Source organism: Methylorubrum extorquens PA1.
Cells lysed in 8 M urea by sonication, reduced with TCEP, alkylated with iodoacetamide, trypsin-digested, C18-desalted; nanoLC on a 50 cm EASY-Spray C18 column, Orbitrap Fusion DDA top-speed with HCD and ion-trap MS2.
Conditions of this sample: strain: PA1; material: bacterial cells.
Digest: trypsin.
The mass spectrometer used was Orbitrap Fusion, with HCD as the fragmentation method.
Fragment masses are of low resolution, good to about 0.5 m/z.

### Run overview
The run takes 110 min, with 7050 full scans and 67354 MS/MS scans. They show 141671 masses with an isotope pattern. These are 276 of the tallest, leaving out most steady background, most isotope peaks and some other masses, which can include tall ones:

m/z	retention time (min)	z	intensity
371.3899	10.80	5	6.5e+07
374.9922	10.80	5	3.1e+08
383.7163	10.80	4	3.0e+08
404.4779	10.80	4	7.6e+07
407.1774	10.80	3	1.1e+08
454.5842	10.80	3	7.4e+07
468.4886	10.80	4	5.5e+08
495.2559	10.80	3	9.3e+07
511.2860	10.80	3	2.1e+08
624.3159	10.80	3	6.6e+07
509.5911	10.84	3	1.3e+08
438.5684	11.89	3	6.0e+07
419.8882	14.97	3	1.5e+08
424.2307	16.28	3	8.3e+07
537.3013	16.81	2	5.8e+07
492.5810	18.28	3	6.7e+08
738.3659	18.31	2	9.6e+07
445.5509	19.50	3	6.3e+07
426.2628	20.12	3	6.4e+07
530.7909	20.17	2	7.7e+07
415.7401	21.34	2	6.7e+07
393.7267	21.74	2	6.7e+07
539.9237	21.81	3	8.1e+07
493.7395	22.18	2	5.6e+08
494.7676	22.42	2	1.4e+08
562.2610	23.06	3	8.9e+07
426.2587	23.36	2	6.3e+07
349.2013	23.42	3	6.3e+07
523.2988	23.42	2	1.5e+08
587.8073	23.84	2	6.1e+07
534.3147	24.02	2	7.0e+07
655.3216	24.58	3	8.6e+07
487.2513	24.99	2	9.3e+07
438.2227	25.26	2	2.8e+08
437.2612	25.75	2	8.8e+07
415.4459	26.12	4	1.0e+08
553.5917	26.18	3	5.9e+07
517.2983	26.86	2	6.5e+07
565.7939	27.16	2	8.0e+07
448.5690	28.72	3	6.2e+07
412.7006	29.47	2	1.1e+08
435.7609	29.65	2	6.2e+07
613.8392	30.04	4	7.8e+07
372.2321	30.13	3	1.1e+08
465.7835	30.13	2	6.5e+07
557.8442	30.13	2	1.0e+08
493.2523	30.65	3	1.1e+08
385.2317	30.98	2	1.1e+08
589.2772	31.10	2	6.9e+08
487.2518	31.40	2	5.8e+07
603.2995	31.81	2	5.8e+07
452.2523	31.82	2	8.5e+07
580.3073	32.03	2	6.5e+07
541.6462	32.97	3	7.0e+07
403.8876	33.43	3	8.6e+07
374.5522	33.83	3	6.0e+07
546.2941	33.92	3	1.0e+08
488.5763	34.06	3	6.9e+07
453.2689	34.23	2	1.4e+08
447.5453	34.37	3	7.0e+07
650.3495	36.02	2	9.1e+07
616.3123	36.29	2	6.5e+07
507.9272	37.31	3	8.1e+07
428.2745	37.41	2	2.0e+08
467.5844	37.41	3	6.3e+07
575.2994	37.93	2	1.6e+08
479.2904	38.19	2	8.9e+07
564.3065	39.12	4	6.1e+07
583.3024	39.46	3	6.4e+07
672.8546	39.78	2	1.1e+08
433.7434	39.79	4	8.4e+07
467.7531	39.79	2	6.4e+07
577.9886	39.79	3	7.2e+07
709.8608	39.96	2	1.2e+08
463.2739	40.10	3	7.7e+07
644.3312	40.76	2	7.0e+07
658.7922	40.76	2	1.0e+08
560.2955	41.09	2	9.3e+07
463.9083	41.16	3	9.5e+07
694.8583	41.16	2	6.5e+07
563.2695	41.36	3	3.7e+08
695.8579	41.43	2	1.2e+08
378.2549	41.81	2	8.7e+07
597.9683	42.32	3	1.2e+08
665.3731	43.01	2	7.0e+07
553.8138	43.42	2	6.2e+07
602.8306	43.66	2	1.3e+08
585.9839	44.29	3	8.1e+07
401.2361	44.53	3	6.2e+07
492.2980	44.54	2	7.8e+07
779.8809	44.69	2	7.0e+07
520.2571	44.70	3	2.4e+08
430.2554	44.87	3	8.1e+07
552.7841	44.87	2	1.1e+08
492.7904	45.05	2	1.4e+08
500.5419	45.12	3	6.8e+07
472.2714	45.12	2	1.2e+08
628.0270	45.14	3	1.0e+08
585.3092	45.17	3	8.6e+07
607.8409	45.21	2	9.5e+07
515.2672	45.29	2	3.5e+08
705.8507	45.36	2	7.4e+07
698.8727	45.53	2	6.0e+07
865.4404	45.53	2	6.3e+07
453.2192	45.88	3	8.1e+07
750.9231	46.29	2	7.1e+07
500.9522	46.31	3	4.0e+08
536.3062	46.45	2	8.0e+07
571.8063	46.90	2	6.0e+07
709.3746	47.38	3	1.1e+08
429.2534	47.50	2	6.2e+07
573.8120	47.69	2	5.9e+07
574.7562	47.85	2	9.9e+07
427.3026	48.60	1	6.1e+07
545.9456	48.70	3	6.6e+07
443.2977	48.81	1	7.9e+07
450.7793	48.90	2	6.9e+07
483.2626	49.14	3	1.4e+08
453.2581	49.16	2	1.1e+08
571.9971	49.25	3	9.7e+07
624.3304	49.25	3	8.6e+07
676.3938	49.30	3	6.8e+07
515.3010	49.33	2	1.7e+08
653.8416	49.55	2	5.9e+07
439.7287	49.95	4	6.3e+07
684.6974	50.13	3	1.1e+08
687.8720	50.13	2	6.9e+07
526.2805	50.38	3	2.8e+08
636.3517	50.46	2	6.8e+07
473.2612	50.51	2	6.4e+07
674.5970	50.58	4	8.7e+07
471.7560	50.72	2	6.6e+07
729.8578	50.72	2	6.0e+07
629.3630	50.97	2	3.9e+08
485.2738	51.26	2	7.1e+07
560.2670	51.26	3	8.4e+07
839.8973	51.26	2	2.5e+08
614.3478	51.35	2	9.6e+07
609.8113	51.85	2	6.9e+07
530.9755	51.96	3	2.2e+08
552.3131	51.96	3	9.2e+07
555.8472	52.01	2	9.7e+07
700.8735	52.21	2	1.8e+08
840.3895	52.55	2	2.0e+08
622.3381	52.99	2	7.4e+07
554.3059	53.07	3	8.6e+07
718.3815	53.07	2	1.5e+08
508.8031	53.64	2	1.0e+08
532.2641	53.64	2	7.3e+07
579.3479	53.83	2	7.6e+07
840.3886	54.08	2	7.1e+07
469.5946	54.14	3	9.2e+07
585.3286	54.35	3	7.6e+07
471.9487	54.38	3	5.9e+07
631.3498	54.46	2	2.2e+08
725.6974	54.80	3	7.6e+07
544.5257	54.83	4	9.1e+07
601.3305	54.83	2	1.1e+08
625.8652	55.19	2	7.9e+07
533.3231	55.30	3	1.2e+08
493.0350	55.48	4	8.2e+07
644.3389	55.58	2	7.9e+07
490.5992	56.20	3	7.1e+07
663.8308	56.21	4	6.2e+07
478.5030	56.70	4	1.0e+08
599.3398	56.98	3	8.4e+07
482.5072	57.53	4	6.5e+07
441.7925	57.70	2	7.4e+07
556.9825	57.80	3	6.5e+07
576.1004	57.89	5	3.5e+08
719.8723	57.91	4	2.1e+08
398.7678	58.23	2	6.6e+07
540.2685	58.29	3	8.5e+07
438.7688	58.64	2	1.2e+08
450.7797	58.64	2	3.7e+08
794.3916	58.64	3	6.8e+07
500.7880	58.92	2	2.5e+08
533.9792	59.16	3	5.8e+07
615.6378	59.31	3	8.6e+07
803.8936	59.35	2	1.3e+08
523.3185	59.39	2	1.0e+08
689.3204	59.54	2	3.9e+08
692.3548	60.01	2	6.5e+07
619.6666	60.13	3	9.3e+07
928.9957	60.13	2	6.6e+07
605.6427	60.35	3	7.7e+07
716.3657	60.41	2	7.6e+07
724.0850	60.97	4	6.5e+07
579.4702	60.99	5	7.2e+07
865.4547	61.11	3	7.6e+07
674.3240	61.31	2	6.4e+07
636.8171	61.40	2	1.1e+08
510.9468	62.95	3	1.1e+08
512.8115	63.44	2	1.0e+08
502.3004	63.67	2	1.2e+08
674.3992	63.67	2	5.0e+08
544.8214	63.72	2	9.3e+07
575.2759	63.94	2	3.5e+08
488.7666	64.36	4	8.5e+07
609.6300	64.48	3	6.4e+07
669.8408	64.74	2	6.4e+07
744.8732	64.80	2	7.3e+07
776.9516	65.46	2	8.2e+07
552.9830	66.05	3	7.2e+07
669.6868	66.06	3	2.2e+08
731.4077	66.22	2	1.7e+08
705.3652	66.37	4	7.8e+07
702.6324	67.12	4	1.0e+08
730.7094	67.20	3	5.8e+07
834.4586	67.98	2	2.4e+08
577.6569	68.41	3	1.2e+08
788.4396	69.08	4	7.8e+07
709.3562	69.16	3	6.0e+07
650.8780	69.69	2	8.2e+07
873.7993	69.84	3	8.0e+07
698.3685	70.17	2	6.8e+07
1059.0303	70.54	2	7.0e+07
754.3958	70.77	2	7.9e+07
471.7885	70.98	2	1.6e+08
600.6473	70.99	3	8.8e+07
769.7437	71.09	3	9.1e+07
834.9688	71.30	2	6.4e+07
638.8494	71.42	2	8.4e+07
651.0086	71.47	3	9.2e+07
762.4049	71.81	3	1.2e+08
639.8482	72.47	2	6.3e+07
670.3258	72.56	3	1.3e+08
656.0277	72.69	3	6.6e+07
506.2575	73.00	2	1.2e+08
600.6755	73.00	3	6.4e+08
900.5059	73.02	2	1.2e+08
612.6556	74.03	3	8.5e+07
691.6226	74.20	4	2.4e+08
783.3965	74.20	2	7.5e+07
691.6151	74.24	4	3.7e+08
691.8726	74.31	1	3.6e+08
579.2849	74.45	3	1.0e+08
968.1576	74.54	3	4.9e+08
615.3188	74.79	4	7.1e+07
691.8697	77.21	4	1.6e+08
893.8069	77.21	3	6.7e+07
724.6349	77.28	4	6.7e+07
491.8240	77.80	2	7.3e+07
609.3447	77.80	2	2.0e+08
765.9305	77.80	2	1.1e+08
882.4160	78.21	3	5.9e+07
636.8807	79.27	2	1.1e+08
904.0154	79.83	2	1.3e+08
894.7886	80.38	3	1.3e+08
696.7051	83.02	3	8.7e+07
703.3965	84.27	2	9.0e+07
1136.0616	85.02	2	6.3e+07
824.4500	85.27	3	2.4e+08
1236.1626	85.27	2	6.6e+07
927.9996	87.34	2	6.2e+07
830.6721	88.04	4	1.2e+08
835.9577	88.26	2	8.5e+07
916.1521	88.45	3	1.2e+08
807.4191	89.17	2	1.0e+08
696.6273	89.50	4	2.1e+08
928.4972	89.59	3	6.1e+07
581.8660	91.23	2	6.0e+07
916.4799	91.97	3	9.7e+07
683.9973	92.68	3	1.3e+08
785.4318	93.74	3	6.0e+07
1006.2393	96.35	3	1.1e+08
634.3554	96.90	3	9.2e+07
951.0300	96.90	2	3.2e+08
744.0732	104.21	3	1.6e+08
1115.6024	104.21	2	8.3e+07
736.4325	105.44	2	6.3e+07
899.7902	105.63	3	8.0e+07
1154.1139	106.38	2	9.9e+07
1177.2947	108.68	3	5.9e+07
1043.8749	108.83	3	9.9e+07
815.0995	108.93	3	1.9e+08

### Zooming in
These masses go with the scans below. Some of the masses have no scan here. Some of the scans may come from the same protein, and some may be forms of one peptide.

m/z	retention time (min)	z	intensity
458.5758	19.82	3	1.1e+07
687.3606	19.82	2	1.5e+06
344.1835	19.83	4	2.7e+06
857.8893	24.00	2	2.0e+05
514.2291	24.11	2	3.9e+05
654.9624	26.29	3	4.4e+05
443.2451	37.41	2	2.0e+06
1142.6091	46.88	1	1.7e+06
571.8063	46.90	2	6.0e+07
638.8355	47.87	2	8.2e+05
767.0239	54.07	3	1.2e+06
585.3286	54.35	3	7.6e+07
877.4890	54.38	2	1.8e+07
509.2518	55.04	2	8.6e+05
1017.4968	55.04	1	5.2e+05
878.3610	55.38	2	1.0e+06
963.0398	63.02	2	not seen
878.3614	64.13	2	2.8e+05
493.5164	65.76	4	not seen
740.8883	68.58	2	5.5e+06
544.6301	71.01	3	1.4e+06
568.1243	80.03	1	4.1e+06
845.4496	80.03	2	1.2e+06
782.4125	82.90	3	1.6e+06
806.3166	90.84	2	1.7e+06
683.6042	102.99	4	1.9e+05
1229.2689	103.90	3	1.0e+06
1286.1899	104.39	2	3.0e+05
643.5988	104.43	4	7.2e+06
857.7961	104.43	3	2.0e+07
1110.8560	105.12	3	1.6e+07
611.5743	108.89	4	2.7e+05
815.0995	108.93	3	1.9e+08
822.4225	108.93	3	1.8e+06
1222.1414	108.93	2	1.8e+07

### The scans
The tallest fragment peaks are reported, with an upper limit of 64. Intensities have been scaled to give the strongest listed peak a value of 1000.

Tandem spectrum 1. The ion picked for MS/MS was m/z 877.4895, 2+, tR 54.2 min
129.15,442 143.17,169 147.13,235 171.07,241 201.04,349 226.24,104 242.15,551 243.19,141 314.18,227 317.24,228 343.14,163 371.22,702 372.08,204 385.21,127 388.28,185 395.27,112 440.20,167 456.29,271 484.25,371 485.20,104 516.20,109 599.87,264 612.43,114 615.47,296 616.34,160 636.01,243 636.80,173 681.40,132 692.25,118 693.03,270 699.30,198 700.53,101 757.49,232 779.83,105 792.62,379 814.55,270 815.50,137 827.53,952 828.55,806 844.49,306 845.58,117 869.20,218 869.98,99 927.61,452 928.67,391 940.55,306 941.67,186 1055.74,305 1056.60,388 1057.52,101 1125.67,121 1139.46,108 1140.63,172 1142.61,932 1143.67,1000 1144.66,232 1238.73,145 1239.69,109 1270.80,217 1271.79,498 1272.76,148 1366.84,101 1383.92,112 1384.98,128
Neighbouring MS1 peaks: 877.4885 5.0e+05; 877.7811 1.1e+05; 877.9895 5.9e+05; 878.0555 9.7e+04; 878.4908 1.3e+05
Rank 1: AVAELKSDIPDVQAGIK
Match probability: 99%
Peak labels: 129.15 -> y1-H2O; 143.17 -> a2; 147.13 -> y1; 171.07 -> b2; 242.15 -> b3; 317.24 -> y3; 343.14 -> a4; 371.22 -> b4; 372.08 -> b4 iso1; 388.28 -> y4; 456.29 -> a5; 484.25 -> b5; 485.20 -> b5 iso1; 516.20 -> y5; 612.43 -> b6; 615.47 -> y6; 636.01 -> y12^2; 681.40 -> b7-H2O; 699.30 -> b7; 792.62 -> y15^2; 814.55 -> b8; 815.50 -> b8 iso1; 827.53 -> y8; 927.61 -> b9; 940.55 -> y9; 941.67 -> y9 iso1; 1055.74 -> y10; 1142.61 -> y11; 1238.73 -> b12; 1239.69 -> b12 iso1; 1270.80 -> y12; 1366.84 -> b13; 1383.92 -> y13

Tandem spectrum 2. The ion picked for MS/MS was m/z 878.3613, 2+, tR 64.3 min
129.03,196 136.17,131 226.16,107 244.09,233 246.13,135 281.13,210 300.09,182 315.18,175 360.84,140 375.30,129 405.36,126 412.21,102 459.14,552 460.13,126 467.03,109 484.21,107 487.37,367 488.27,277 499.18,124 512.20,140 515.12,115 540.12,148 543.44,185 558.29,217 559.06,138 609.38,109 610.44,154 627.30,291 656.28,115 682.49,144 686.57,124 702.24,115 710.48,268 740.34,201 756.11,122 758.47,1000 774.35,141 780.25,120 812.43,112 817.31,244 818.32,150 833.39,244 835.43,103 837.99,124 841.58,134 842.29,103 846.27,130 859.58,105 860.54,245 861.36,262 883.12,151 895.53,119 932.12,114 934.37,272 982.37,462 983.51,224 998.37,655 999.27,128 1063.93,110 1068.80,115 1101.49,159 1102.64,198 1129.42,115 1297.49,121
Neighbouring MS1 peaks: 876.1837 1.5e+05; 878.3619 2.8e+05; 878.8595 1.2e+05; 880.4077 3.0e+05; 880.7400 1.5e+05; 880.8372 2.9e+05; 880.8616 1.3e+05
Rank 1: KDSGAPAMPGGGGM[+15.9949]GGMDF
Match probability: 60%
Other possibilities: KDSGAPAMPGGGGMGGM[+15.9949]DF, probability 30%
The site of the modification is ambiguous.
Peak labels under the best match: 226.16 -> b2-H2O; 244.09 -> b2; 281.13 -> y2; 412.21 -> y3; 459.14 -> b5; 460.13 -> b5 iso1; 609.38 -> b7-H2O; 627.30 -> b7; 740.34 -> b8-H2O; 758.47 -> b8; 998.37 -> y11; 999.27 -> y11 iso1; 1129.42 -> y12; 1297.49 -> y14

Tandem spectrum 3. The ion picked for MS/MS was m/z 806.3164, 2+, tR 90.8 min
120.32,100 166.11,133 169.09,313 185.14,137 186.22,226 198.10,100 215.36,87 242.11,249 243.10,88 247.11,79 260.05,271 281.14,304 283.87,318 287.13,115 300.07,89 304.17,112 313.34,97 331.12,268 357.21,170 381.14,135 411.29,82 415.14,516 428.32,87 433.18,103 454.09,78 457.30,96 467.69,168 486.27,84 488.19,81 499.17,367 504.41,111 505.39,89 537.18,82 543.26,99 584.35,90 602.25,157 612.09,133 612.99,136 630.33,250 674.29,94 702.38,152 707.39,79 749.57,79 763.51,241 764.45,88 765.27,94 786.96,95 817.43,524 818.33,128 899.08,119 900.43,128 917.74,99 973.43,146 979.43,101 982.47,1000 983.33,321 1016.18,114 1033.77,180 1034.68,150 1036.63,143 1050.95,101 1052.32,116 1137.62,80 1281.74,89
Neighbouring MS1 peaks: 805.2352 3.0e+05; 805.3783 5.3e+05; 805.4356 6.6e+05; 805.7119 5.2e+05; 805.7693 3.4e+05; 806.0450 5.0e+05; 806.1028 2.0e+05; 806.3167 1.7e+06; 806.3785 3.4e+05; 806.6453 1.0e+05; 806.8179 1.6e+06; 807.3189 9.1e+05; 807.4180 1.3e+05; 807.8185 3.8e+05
Rank 1: DSGAPAMPGGGGMGGMDF
Match probability: 90%
Peak labels: 120.32 -> imm(F); 166.11 -> y1; 185.14 -> b2-H2O; 242.11 -> b3-H2O; 260.05 -> b3; 281.14 -> y2; 331.12 -> b4; 428.32 -> b5; 499.17 -> b6; 602.25 -> a7; 630.33 -> b7; 982.47 -> y11; 983.33 -> y11 iso1; 1281.74 -> y14

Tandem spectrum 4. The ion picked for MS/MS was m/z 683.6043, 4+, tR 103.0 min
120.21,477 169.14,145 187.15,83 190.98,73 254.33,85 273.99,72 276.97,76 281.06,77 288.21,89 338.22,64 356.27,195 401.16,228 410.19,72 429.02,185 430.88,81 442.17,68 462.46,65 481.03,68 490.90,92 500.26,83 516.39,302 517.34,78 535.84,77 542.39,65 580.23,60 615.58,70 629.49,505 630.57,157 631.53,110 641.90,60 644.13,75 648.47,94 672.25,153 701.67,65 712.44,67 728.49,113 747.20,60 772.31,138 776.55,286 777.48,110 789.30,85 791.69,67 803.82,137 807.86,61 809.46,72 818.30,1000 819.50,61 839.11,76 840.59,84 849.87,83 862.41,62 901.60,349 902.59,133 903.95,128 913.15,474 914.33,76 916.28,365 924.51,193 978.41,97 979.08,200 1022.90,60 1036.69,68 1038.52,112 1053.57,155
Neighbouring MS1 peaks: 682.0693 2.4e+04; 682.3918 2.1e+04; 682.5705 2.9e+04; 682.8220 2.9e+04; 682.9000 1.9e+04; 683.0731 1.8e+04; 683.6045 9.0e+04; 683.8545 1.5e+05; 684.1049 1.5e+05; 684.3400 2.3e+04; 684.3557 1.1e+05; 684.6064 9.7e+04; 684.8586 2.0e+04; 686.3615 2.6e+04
Rank 1: AFHLTSDEPVPRPTFEMFLDLLR
Match probability: 99%
Peak labels: 120.21 -> imm(F); 288.21 -> y2; 338.22 -> b3-H2O; 356.27 -> b3; 516.39 -> y4; 517.34 -> y4 iso1; 542.39 -> a5; 629.49 -> y5; 630.57 -> y5 iso1; 776.55 -> y6; 777.48 -> y6 iso1; 818.30 -> y13^2; 901.60 -> b8; 902.59 -> b8 iso1; 903.95 -> b16-H2O^2; 913.15 -> b16^2; 916.28 -> y15^2; 978.41 -> b17^2; 1036.69 -> y8; 1038.52 -> y17^2

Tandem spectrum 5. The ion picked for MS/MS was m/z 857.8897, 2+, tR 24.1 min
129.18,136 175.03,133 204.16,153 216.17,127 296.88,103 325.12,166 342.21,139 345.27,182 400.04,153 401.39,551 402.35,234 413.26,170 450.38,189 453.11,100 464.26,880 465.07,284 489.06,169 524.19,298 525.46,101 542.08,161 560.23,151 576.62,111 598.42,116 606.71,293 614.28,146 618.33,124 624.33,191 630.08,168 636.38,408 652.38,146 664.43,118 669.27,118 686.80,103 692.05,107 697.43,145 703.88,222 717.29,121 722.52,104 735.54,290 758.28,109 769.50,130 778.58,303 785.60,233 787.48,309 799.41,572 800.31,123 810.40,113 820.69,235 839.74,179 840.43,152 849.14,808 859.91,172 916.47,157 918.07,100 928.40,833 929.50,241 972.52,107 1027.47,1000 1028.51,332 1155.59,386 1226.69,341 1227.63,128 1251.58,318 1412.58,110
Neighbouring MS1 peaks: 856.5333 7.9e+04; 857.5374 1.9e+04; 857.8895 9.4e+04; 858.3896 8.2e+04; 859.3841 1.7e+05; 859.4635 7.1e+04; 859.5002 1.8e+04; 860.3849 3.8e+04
Rank 1: GSTGGEAKVEYGDGTMR
Match probability: 99%
Peak labels: 175.03 -> y1; 342.21 -> b5-H2O; 464.26 -> y4; 465.07 -> y4 iso1; 560.23 -> b7; 618.33 -> y6-H2O; 636.38 -> y6; 735.54 -> y14^2; 769.50 -> b9-H2O; 787.48 -> b9; 799.41 -> y7; 800.31 -> y7 iso1; 849.14 -> p-H2O^2; 916.47 -> b10; 928.40 -> y8; 929.50 -> y8 iso1; 1027.47 -> y9; 1028.51 -> y9 iso1; 1155.59 -> y10; 1226.69 -> y11; 1227.63 -> y11 iso1; 1251.58 -> b13; 1412.58 -> y13

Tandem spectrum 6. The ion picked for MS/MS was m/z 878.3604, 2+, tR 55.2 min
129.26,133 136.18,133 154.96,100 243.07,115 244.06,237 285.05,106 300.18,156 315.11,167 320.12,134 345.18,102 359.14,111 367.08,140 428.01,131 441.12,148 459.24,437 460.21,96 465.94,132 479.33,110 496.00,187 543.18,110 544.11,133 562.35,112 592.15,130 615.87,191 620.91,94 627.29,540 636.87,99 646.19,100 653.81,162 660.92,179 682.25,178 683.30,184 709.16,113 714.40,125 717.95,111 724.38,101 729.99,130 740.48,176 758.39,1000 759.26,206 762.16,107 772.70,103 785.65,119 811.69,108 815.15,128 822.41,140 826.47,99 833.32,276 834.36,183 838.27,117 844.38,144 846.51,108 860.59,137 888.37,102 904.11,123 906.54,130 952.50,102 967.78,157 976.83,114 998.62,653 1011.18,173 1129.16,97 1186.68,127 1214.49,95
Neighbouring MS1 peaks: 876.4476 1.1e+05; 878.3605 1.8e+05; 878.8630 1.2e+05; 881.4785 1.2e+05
Rank 1: KDSGAPAMPGGGGMGGM[+15.9949]DF
Match probability: 70%
Other possibilities: KDSGAPAMPGGGGM[+15.9949]GGMDF, probability 20%
The site of the modification is ambiguous.
Peak labels under the best match: 244.06 -> b2; 428.01 -> y3; 441.12 -> b5-H2O; 459.24 -> b5; 460.21 -> b5 iso1; 627.29 -> b7; 740.48 -> b8-H2O; 758.39 -> b8; 759.26 -> b8 iso1; 844.38 -> y9; 952.50 -> b11-NH3; 998.62 -> y11; 1214.49 -> b14

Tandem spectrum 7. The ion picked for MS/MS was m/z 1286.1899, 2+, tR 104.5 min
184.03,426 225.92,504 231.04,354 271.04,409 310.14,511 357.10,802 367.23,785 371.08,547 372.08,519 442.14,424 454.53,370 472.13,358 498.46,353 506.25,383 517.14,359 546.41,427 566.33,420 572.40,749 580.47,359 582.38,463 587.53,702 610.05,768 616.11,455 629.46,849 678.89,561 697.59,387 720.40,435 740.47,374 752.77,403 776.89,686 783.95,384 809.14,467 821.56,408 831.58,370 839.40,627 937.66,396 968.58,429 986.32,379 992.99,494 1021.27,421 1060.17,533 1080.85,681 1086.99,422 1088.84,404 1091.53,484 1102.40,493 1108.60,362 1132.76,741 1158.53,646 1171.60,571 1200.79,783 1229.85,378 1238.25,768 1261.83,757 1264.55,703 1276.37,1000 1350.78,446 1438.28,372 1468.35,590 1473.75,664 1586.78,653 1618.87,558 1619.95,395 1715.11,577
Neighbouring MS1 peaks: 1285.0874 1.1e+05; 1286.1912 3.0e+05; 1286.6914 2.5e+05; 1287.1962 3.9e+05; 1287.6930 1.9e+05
Rank 1: TALQDAASVAGLLVTTEAMVADAPKK
Match probability: 90%
Peak labels: 582.38 -> b6-H2O; 629.46 -> y6; 740.47 -> b8-H2O; 968.58 -> b11-NH3; 1261.83 -> y12; 1473.75 -> y14; 1586.78 -> y15; 1715.11 -> y17

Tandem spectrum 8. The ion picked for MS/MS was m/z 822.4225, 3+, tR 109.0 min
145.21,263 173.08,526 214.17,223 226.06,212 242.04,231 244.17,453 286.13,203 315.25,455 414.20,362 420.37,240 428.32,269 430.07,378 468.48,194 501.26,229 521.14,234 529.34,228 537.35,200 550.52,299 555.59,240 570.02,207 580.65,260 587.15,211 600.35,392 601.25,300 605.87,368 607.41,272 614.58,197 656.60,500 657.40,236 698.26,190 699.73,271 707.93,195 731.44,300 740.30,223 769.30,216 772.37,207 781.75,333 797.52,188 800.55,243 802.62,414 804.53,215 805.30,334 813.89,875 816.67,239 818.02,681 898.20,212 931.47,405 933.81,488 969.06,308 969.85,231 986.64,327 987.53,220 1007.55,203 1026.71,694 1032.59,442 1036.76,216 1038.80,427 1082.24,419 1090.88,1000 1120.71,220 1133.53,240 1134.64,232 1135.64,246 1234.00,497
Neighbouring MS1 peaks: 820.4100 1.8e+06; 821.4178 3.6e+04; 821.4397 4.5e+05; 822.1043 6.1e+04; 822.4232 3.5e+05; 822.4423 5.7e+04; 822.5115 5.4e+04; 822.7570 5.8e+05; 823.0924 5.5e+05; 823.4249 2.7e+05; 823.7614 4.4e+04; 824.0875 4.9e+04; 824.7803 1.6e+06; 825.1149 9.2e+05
Rank 1: not identified

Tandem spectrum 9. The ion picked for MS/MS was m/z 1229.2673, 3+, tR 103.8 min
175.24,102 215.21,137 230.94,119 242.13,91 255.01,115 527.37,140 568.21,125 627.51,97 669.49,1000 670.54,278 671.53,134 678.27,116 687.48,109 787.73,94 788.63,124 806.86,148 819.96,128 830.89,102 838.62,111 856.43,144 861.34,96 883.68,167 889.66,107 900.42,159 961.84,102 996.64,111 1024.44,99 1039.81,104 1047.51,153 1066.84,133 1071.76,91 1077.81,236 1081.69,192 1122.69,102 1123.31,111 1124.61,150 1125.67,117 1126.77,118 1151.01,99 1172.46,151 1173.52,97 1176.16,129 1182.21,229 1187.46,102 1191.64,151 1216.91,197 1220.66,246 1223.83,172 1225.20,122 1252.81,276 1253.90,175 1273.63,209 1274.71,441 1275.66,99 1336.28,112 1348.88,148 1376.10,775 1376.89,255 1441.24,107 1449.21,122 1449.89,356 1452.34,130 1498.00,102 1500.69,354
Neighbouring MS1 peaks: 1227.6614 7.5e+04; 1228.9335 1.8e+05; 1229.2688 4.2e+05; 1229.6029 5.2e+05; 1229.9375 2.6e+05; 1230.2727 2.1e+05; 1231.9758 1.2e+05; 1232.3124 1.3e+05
Rank 1: ITDNGGETFGFNAQTEEYVDMIQAGIVDPAKVVR via the M+1 peak
Match probability: 80%
Other possibilities: ITDNGGETFGFNAQTEEYVDMIQ[+0.9840]AGIVDPAKVVR, probability 10%
The 1 Da shift has two readings: isotope or deamidation.
Peak labels under the best match: 175.24 -> y1; 215.21 -> b2; 527.37 -> y10^2; 669.49 -> y6; 670.54 -> y6 iso1; 687.48 -> b7; 883.68 -> y8; 996.64 -> y9; 1066.84 -> y19^2; 1124.61 -> y11; 1125.67 -> y11 iso1; 1191.64 -> y33^3; 1216.91 -> y22^2; 1252.81 -> y12; 1253.90 -> y12 iso1; 1273.63 -> y23^2; 1336.28 -> b25-H2O^2; 1348.88 -> y13-NH3; 1376.10 -> y25^2; 1449.21 -> y26^2

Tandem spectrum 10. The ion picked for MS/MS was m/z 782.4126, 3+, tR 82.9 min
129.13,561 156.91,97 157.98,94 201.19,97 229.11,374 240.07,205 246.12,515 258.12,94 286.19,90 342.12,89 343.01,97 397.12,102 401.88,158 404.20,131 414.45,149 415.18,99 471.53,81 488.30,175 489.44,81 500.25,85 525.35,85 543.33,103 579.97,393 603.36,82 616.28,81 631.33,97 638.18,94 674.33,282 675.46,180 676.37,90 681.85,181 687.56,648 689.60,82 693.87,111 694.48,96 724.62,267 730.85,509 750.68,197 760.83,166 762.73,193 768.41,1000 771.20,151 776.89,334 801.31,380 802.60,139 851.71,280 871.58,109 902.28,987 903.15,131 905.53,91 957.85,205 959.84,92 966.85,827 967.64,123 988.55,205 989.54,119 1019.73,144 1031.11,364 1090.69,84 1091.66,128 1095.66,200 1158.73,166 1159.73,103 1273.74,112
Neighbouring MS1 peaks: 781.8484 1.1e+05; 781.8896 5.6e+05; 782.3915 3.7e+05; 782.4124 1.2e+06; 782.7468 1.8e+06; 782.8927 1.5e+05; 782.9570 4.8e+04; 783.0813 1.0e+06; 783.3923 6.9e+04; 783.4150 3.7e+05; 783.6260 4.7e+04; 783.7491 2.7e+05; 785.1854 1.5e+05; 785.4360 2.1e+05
Rank 1: [+43.0058]-IEKETTTIIDGLGEKADIEAR
Match probability: 85%
Peak labels: 129.13 -> a1; 229.11 -> y2-NH3; 246.12 -> y2; 258.12 -> a2; 286.19 -> b2; 401.88 -> y7^2; 488.30 -> y4; 525.35 -> b4-H2O; 543.33 -> b4; 579.97 -> y11^2; 603.36 -> y5; 674.33 -> y6; 687.56 -> y19^3; 693.87 -> y13^2; 730.85 -> y20^3; 750.68 -> y14^2; 801.31 -> y15^2; 851.71 -> y16^2; 902.28 -> y17^2; 966.85 -> y18^2; 988.55 -> y9; 989.54 -> y9 iso1; 1158.73 -> y11; 1159.73 -> y11 iso1; 1273.74 -> y12

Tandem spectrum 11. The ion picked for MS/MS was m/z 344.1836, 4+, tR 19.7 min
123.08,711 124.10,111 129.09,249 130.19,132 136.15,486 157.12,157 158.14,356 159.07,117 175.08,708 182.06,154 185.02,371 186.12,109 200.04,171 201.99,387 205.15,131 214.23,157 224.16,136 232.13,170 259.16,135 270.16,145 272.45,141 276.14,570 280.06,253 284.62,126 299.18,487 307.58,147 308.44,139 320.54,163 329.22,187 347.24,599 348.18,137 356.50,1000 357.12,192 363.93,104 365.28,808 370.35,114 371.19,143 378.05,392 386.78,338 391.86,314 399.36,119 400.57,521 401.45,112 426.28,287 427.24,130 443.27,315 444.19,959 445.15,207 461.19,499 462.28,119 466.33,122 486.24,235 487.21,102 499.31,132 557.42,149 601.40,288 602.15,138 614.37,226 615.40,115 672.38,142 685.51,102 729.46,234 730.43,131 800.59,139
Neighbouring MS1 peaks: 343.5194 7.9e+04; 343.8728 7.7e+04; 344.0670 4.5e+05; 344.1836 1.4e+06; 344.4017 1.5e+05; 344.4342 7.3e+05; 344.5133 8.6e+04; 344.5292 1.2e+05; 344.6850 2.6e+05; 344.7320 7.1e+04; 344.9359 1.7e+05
Rank 1: KDRVDDALNATR
Match probability: 99%
Peak labels: 157.12 -> y1-H2O; 175.08 -> y1; 259.16 -> y2-NH3; 276.14 -> y2; 329.22 -> y3-H2O; 347.24 -> y3; 365.28 -> b6^2; 461.19 -> y4; 462.28 -> y4 iso1; 499.31 -> b4; 614.37 -> b5; 615.40 -> b5 iso1; 729.46 -> b6; 730.43 -> b6 iso1; 800.59 -> b7

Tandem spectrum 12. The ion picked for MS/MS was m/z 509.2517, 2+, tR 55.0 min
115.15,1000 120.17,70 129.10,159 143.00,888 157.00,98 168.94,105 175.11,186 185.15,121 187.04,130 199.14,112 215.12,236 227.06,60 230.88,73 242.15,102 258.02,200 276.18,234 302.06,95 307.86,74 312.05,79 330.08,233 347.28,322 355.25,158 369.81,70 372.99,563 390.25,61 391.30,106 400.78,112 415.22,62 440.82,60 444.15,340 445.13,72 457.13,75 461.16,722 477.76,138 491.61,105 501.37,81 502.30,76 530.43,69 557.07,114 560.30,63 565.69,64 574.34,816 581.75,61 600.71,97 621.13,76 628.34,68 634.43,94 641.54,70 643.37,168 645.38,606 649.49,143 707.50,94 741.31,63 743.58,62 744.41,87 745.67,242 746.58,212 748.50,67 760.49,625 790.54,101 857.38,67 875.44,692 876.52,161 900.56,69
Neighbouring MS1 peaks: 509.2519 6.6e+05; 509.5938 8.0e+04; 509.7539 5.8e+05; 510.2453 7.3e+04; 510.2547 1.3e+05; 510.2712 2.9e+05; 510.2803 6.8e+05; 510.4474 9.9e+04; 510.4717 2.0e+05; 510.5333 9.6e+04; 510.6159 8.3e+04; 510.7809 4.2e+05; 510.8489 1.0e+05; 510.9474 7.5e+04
Against scan 11, this peptide measures about 356.22 Da lighter. The peaks in common include that scan's y1, y2, y3 and y4. Moved by the same mass: scan 11's b4 to 143.00 (b1 here), b5 to 258.02 (b2 here), b6 to 372.99 (b3 here), b7 to 444.15 (b4 here).
Rank 1: [+43.0058]-VDDALNATR
Match probability: 85%
Peak labels: 115.15 -> a1; 143.00 -> b1; 157.00 -> y1-H2O; 175.11 -> y1; 258.02 -> b2; 276.18 -> y2; 330.08 -> y3-NH3; 347.28 -> y3; 355.25 -> b3-H2O; 372.99 -> b3; 444.15 -> b4; 445.13 -> b4 iso1; 461.16 -> y4; 557.07 -> b5; 574.34 -> y5; 628.34 -> y6-NH3; 645.38 -> y6; 760.49 -> y7; 857.38 -> y8-H2O; 875.44 -> y8; 876.52 -> y8 iso1

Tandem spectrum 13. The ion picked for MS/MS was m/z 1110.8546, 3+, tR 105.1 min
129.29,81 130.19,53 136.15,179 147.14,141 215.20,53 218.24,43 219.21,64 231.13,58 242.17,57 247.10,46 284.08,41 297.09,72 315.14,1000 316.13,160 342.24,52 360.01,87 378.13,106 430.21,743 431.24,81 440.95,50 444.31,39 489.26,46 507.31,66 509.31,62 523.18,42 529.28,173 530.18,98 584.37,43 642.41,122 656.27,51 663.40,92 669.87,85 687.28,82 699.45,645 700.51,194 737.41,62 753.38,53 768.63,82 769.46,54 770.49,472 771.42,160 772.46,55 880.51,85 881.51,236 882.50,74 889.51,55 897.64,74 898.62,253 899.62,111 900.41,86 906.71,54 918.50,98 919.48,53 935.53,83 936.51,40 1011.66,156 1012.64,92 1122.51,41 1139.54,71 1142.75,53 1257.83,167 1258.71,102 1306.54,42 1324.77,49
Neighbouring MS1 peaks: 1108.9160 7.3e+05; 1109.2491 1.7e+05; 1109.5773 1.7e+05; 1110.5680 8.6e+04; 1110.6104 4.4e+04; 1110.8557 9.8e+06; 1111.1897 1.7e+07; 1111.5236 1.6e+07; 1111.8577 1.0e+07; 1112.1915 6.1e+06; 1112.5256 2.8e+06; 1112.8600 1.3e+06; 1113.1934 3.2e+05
Rank 1: ITDNGGETFGFNAQTEEYVDMIQAGIVDPAK
Match probability: 99%
Peak labels: 136.15 -> imm(Y); 147.14 -> y1; 215.20 -> b2; 218.24 -> y2; 315.14 -> y3; 430.21 -> y4; 431.24 -> y4 iso1; 444.31 -> b4; 529.28 -> y5; 642.41 -> y6; 687.28 -> b7; 699.45 -> y7; 700.51 -> y7 iso1; 753.38 -> y8-NH3; 768.63 -> b15-H2O^2; 770.49 -> y8; 771.42 -> y8 iso1; 880.51 -> y9-H2O or y16-H2O^2; 881.51 -> y9-NH3; 882.50 -> y9-NH3 iso1; 889.51 -> y16^2; 898.62 -> y9; 899.62 -> y9 iso1; 918.50 -> b9-NH3; 919.48 -> b9-NH3 iso1; 935.53 -> b9; 936.51 -> b9 iso1; 1011.66 -> y10; 1012.64 -> y10 iso1; 1122.51 -> b11-NH3; 1139.54 -> b11; 1142.75 -> y11; 1257.83 -> y12; 1258.71 -> y12 iso1; 1306.54 -> b13-H2O

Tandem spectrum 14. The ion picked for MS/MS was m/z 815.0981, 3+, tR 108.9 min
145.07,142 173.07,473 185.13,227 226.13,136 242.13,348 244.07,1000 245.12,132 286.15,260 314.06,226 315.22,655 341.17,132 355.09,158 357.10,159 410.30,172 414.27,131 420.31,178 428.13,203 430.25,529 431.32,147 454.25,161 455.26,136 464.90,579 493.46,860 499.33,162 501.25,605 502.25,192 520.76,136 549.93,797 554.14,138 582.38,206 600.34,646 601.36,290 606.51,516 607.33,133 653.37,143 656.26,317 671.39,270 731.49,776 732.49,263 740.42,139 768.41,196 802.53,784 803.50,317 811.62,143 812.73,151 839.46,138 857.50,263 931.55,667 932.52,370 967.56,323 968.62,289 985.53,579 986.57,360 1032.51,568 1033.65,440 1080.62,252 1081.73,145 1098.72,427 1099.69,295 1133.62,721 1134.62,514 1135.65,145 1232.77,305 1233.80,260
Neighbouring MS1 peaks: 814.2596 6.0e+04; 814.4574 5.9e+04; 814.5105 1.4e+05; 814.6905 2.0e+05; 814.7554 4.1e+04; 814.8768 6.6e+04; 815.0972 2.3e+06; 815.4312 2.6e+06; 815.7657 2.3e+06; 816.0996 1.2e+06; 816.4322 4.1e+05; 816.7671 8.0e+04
Rank 1: TALQDAASVAGLLVTTEAMVADAPK
Match probability: 99%
Peak labels: 145.07 -> a2; 173.07 -> b2; 226.13 -> y2-H2O; 244.07 -> y2; 286.15 -> b3; 315.22 -> y3; 414.27 -> b4; 430.25 -> y4; 431.32 -> y4 iso1; 501.25 -> y5; 502.25 -> y5 iso1; 549.93 -> b12^2; 582.38 -> y6-H2O or b6-H2O; 600.34 -> y6 or b6; 606.51 -> b13^2; 653.37 -> b7-H2O; 656.26 -> b14^2; 671.39 -> b7; 731.49 -> y7; 732.49 -> y7 iso1; 740.42 -> b8-H2O; 802.53 -> y8; 803.50 -> y8 iso1; 839.46 -> b9-H2O; 857.50 -> b9; 931.55 -> y9; 932.52 -> y9 iso1; 985.53 -> b11; 986.57 -> b11 iso1; 1032.51 -> y10; 1033.65 -> y10 iso1; 1080.62 -> b12-H2O; 1081.73 -> b12-H2O iso1; 1098.72 -> b12; 1099.69 -> b12 iso1; 1133.62 -> y11; 1134.62 -> y11 iso1; 1232.77 -> y12; 1233.80 -> y12 iso1

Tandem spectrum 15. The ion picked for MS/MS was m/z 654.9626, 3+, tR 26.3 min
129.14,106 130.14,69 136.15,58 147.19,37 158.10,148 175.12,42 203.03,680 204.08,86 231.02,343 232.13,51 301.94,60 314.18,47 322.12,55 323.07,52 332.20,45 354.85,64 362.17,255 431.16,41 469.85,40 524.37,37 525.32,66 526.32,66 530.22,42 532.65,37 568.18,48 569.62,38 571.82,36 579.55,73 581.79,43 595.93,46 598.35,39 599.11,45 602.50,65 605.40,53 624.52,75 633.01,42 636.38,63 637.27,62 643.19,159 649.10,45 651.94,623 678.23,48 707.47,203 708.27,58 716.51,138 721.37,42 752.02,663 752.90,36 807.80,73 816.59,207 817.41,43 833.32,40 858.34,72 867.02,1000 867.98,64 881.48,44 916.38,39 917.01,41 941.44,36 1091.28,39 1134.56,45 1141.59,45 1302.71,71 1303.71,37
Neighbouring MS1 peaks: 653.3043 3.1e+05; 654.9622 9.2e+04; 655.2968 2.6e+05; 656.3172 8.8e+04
Rank 1: MVTEAEPADADREADAGSK
Match probability: 99%
Peak labels: 129.14 -> y1-H2O; 147.19 -> y1; 203.03 -> a2; 231.02 -> b2; 314.18 -> b3-H2O; 332.20 -> b3; 362.17 -> y4; 530.22 -> y6-H2O; 651.94 -> y13^2; 707.47 -> y14-H2O^2; 716.51 -> y14^2; 752.02 -> y15^2; 816.59 -> y16^2; 833.32 -> y8; 867.02 -> y17^2; 1134.56 -> y11; 1302.71 -> y13; 1303.71 -> y13 iso1

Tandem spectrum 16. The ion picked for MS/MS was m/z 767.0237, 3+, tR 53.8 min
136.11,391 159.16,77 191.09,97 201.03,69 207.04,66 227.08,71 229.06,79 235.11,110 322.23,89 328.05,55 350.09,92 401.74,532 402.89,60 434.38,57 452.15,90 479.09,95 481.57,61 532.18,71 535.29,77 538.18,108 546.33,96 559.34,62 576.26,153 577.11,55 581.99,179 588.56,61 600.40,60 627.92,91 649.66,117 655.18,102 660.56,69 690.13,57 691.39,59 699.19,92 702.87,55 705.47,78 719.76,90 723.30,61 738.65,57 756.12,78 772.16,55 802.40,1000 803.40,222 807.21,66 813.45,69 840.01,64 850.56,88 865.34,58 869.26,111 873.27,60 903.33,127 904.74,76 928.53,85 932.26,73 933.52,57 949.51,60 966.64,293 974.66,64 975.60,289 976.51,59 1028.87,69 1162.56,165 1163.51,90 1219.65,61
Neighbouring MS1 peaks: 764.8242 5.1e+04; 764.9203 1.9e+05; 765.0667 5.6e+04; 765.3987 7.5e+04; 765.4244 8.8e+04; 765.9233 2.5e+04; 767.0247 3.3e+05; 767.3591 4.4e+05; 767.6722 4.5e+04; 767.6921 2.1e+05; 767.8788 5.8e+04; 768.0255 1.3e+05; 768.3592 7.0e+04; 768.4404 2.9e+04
Rank 1: YWNVDRQEAYATPEAAMQR
Match probability: 99%
Peak labels: 136.11 -> imm(Y); 159.16 -> imm(W); 322.23 -> a2; 350.09 -> b2; 401.74 -> y7^2; 452.15 -> y8^2; 546.33 -> b8^2; 559.34 -> y5-NH3; 576.26 -> y5; 577.11 -> y5 iso1; 581.99 -> b9^2; 699.19 -> b11^2; 802.40 -> y7; 803.40 -> y7 iso1; 869.26 -> y15^2; 903.33 -> y8; 933.52 -> b16^2; 966.64 -> y17-H2O^2; 975.60 -> y17^2; 1162.56 -> b9; 1163.51 -> b9 iso1

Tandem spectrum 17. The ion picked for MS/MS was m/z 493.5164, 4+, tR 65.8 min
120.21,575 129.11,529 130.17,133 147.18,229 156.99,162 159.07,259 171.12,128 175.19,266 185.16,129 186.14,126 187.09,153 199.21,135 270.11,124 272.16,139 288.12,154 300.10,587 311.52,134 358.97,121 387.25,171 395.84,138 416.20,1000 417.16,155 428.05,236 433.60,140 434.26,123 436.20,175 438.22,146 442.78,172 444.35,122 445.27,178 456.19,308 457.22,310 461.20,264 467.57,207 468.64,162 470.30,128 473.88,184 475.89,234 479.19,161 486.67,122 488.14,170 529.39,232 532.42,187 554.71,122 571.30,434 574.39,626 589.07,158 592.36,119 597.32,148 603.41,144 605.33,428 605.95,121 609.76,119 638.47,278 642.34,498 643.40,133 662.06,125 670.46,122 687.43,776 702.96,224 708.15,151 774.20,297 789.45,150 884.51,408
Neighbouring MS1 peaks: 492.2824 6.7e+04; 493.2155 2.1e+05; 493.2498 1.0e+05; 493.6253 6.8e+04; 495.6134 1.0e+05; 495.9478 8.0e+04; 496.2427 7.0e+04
Rank 1: RIWDAFLGKPALDTPDR
Match probability: 99%
Peak labels: 120.21 -> imm(F); 129.11 -> a1; 159.07 -> imm(W); 175.19 -> y1; 270.11 -> b2; 272.16 -> y2-H2O; 387.25 -> y3; 438.22 -> b3-H2O or y12-H2O^3; 442.78 -> y8^2; 456.19 -> b3; 457.22 -> b12^3; 488.14 -> y4; 571.30 -> b4; 603.41 -> y5; 642.34 -> b5; 643.40 -> b5 iso1; 789.45 -> b6; 884.51 -> y8

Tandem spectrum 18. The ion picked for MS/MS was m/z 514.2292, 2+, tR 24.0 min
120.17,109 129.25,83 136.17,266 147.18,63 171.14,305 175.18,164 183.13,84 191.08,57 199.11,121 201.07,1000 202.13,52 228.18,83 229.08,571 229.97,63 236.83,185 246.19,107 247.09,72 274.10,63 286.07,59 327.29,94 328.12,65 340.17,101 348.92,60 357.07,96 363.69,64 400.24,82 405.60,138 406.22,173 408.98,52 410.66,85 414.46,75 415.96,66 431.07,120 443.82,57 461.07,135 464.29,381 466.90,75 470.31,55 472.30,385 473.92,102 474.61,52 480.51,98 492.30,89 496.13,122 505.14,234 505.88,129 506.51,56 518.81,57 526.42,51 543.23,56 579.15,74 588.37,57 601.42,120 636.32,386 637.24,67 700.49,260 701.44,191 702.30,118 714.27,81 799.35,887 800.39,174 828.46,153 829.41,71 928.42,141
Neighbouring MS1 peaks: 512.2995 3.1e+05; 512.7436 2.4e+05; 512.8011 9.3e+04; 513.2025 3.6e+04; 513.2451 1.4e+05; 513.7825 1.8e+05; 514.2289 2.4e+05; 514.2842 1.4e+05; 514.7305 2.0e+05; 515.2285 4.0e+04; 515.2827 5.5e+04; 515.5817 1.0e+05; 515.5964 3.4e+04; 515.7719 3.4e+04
Relative to scan 5, the neutral mass is about 687.32 Da lighter. Recurring here: scan 5's y1, y4, y6, y7 and y8. Shifted by that mass: that scan's b10 to 229.08 (b2 here).
Rank 1: VEYGDGTMR
Match probability: 99%
Peak labels: 136.17 -> imm(Y); 175.18 -> y1; 201.07 -> a2; 229.08 -> b2; 400.24 -> y7^2; 464.29 -> y4; 505.14 -> p-H2O^2; 579.15 -> y5; 636.32 -> y6; 637.24 -> y6 iso1; 799.35 -> y7; 800.39 -> y7 iso1; 928.42 -> y8

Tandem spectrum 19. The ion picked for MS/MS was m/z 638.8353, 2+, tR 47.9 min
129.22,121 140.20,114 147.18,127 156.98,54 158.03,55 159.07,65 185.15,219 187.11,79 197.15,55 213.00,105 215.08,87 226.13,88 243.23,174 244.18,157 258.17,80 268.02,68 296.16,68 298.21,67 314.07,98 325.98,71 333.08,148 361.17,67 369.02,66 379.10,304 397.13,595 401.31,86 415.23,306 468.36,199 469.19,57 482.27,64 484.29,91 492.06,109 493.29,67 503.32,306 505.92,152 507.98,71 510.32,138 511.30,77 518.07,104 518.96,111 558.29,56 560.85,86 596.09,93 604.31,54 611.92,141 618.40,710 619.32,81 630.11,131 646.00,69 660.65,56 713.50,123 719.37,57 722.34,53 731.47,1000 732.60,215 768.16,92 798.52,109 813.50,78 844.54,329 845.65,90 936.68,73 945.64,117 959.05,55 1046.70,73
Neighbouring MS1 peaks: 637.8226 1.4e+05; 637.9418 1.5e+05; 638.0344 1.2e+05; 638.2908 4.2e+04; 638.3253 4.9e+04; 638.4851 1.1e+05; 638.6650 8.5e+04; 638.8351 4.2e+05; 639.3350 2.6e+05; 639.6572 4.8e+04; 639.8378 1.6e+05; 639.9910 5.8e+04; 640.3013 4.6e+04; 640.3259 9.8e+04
Rank 1: ETTTIIDGLGEK
Match probability: 99%
Peak labels: 129.22 -> y1-H2O; 147.18 -> y1; 258.17 -> y2-H2O; 415.23 -> b4-H2O; 503.32 -> y5; 618.40 -> y6; 619.32 -> y6 iso1; 630.11 -> p-H2O^2; 713.50 -> y7-H2O; 731.47 -> y7; 732.60 -> y7 iso1; 813.50 -> b8-H2O; 844.54 -> y8; 845.65 -> y8 iso1; 945.64 -> y9; 1046.70 -> y10

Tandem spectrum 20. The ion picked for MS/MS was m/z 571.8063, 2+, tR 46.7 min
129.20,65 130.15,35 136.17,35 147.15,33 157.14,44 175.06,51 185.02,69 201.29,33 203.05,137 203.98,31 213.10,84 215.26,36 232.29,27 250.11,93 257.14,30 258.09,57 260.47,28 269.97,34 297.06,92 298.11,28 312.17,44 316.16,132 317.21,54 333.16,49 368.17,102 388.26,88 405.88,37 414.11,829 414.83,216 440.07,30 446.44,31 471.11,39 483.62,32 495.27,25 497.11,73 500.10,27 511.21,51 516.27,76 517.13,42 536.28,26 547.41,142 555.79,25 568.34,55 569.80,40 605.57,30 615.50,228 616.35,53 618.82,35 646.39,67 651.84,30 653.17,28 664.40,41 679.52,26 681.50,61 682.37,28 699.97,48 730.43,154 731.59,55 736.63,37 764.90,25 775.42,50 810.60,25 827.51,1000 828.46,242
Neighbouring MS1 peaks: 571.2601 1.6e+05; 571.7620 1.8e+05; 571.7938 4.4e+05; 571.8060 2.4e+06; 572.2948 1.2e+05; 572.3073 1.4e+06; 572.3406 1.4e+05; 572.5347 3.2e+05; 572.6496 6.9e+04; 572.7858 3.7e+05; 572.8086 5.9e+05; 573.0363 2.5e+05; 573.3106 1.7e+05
Compared with scan 1, the neutral mass is about 611.37 Da lighter. The peaks in common include scan 1's y1, y3, y4, y5, y6 and y8. Shifted by that mass: that scan's b8 to 203.05 (b2 here), b9 to 316.16 (b3 here).
Rank 1: SDIPDVQAGIK
Match probability: 99%
Peak labels: 147.15 -> y1; 175.06 -> a2; 185.02 -> b2-H2O; 203.05 -> b2; 316.16 -> b3; 317.21 -> y3; 388.26 -> y4; 414.11 -> y8^2; 516.27 -> y5; 615.50 -> y6; 616.35 -> y6 iso1; 730.43 -> y7; 731.59 -> y7 iso1; 827.51 -> y8; 828.46 -> y8 iso1

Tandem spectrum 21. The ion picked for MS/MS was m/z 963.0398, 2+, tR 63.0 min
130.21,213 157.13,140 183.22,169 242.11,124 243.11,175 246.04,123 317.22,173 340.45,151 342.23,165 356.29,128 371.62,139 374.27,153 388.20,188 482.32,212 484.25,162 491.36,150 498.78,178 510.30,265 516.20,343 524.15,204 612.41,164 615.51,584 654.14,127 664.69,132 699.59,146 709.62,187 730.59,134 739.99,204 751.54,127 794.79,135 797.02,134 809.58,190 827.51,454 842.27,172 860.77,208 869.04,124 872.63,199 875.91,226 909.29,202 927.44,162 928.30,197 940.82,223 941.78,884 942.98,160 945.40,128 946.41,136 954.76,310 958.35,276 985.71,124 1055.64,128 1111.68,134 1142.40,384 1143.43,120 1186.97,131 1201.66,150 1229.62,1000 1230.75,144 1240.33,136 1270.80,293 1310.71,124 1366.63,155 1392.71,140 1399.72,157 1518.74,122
Against scan 1, the neutral mass is about 171.10 Da heavier. Shared peaks include that scan's y3, y4, y5, y6, y8, y10, y11 and y12. Shifted by that mass: that scan's b2 to 342.23 (b3 here), b8 to 985.71 (b9 here).
Rank 1: K[+43.0058]AVAELKSDIPDVQAGIK
Match probability: 55%
Other possibilities: [+43.0058]-KAVAELKSDIPDVQAGIK, probability 25%
The site of the modification is ambiguous.
Peak labels under the best match: 242.11 -> y2-H2O; 243.11 -> b2; 317.22 -> y3; 342.23 -> b3; 388.20 -> y4; 516.20 -> y5; 524.15 -> b5-H2O; 615.51 -> y6; 730.59 -> y7; 827.51 -> y8; 842.27 -> y16^2; 985.71 -> b9; 1055.64 -> y10; 1142.40 -> y11; 1143.43 -> y11 iso1; 1270.80 -> y12; 1310.71 -> b12; 1392.71 -> b13-NH3

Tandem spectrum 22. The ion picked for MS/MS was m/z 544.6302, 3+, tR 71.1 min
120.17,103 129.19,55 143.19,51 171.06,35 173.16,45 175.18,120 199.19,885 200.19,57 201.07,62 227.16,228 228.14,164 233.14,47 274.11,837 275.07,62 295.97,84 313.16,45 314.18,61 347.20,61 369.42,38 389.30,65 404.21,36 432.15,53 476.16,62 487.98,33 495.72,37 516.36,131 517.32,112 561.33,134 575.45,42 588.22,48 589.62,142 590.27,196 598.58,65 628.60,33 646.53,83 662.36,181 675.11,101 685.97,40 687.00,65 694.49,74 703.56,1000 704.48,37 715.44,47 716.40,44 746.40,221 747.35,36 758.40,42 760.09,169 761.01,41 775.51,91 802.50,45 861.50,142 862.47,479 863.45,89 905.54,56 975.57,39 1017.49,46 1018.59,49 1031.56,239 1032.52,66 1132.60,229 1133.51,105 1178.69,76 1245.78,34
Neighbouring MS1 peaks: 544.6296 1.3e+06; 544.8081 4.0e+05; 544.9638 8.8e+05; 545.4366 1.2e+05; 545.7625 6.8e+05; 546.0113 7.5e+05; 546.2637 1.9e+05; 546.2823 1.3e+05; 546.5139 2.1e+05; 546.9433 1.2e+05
Rank 1: LLGGLFGLDGKGDDVR
Match probability: 99%
Peak labels: 120.17 -> imm(F); 175.18 -> y1; 199.19 -> a2; 227.16 -> b2; 274.11 -> y2; 389.30 -> y3; 487.98 -> y9^2; 516.36 -> y10^2; 561.33 -> y5; 590.27 -> y11^2; 646.53 -> y12^2; 675.11 -> y13^2; 694.49 -> y14-H2O^2; 703.56 -> y14^2; 746.40 -> y7; 747.35 -> y7 iso1; 760.09 -> y15^2; 861.50 -> y8; 1031.56 -> y10; 1032.52 -> y10 iso1; 1178.69 -> y11

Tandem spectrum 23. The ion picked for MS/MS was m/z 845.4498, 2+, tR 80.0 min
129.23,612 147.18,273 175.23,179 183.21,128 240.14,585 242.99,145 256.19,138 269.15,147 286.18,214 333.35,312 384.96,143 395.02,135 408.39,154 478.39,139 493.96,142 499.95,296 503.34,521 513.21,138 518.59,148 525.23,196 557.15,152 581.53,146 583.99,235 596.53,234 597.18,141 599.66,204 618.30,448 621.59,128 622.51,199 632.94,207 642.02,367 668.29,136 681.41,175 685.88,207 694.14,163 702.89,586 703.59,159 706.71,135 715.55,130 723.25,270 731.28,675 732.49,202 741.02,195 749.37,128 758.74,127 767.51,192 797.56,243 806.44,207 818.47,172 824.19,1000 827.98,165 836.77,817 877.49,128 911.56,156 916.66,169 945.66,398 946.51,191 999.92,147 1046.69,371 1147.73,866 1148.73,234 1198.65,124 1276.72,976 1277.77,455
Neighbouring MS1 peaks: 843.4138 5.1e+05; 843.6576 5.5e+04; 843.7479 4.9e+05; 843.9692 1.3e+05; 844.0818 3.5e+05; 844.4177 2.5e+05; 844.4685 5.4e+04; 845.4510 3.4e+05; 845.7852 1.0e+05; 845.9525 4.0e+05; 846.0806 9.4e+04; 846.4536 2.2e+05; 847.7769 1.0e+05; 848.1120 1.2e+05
Relative to scan 10, this peptide measures about 655.33 Da lighter. Shared peaks include scan 10's b2. Shifted by that mass: that scan's y9 to 333.35 (y3 here), y11 to 503.34 (y5 here), y12 to 618.30 (y6 here).
Rank 1: [+43.0058]-IEKETTTIIDGLGEK
Match probability: 50%
Peak labels: 129.23 -> a1; 147.18 -> y1; 286.18 -> b2; 333.35 -> y3; 503.34 -> y5; 525.23 -> b4-H2O; 618.30 -> y6; 702.89 -> y13^2; 731.28 -> y7; 767.51 -> y14^2; 836.77 -> p-H2O^2; 945.66 -> y9; 946.51 -> y9 iso1; 1046.69 -> y10; 1147.73 -> y11; 1148.73 -> y11 iso1; 1276.72 -> y12; 1277.77 -> y12 iso1

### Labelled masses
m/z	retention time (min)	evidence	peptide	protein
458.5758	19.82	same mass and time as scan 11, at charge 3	KDRVDDALNATR	groEL
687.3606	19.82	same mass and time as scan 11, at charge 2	KDRVDDALNATR	groEL
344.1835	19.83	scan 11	KDRVDDALNATR	groEL
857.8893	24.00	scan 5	GSTGGEAKVEYGDGTMR	DUF2093 domain-containing protein (Q8VMU8)
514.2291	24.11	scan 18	VEYGDGTMR	DUF2093 domain-containing protein (Q8VMU8)
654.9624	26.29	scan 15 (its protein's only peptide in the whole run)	MVTEAEPADADREADAGSK	UPF0104 family protein (A0A1S1NVD0) (rests on one peptide)
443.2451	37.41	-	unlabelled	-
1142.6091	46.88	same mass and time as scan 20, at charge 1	SDIPDVQAGIK	groEL
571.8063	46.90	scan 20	SDIPDVQAGIK	groEL
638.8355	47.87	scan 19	ETTTIIDGLGEK	groEL
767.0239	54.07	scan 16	YWNVDRQEAYATPEAAMQR	DUF2093 domain-containing protein (Q8VMU8)
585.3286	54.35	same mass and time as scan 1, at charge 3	AVAELKSDIPDVQAGIK	groEL
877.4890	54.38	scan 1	AVAELKSDIPDVQAGIK	groEL
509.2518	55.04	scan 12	[+43.0058]-VDDALNATR	groEL
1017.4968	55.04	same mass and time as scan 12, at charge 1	[+43.0058]-VDDALNATR	groEL
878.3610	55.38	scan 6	KDSGAPAMPGGGGMGGM[+15.9949]DF (site uncertain)	groEL
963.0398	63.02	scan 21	K[+43.0058]AVAELKSDIPDVQAGIK (uncertain)	groEL, if the peptide is right
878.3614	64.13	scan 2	KDSGAPAMPGGGGM[+15.9949]GGMDF (site uncertain)	groEL
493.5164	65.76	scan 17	RIWDAFLGKPALDTPDR	Putative GTPase, putative cobalamin biosynthesis protein (CobW homolog) (A0A2N9AVY5)
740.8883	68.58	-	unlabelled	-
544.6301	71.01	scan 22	LLGGLFGLDGKGDDVR	Putative GTPase, putative cobalamin biosynthesis protein (CobW homolog) (A0A2N9AVY5)
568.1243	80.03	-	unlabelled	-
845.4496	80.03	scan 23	[+43.0058]-IEKETTTIIDGLGEK (uncertain)	groEL, if the peptide is right
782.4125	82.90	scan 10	[+43.0058]-IEKETTTIIDGLGEKADIEAR	groEL
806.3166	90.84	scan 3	DSGAPAMPGGGGMGGMDF	groEL
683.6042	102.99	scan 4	AFHLTSDEPVPRPTFEMFLDLLR	Putative GTPase, putative cobalamin biosynthesis protein (CobW homolog) (A0A2N9AVY5)
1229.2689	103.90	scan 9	ITDNGGETFGFNAQTEEYVDMIQAGIVDPAKVVR via the M+1 peak (uncertain)	groEL
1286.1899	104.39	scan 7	TALQDAASVAGLLVTTEAMVADAPKK	groEL
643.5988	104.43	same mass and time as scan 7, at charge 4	TALQDAASVAGLLVTTEAMVADAPKK	groEL
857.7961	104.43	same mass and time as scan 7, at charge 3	TALQDAASVAGLLVTTEAMVADAPKK	groEL
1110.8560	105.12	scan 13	ITDNGGETFGFNAQTEEYVDMIQAGIVDPAK	groEL
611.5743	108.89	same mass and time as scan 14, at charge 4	TALQDAASVAGLLVTTEAMVADAPK	groEL
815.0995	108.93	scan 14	TALQDAASVAGLLVTTEAMVADAPK	groEL
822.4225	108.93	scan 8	unlabelled	-
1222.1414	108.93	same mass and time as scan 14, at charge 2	TALQDAASVAGLLVTTEAMVADAPK	groEL

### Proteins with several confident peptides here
- Scans 1, 2, 3, 6, 7, 9, 10, 11, 12, 13, 14, 19 and 20: 12 peptides of Chaperonin GroEL (groEL, A0A1S1NYT7, Methylorubrum extorquens). These scans cover residues 325-345, 393-404, 425-441 and 469-546 of its 546 residues. Scans 21 and 23 may belong here too.
- Scans 4, 17 and 22: 3 peptides of Putative GTPase, putative cobalamin biosynthesis protein (CobW homolog) (TK0001_4911, A0A2N9AVY5, Methylorubrum extorquens). These scans cover residues 203-218, 250-272 and 337-353 of its 366 residues.
- Scans 5, 16 and 18: 3 peptides of DUF2093 domain-containing protein (BK022_27295, Q8VMU8, Methylorubrum extorquens). These scans cover residues 8-24 and 48-66 of its 74 residues.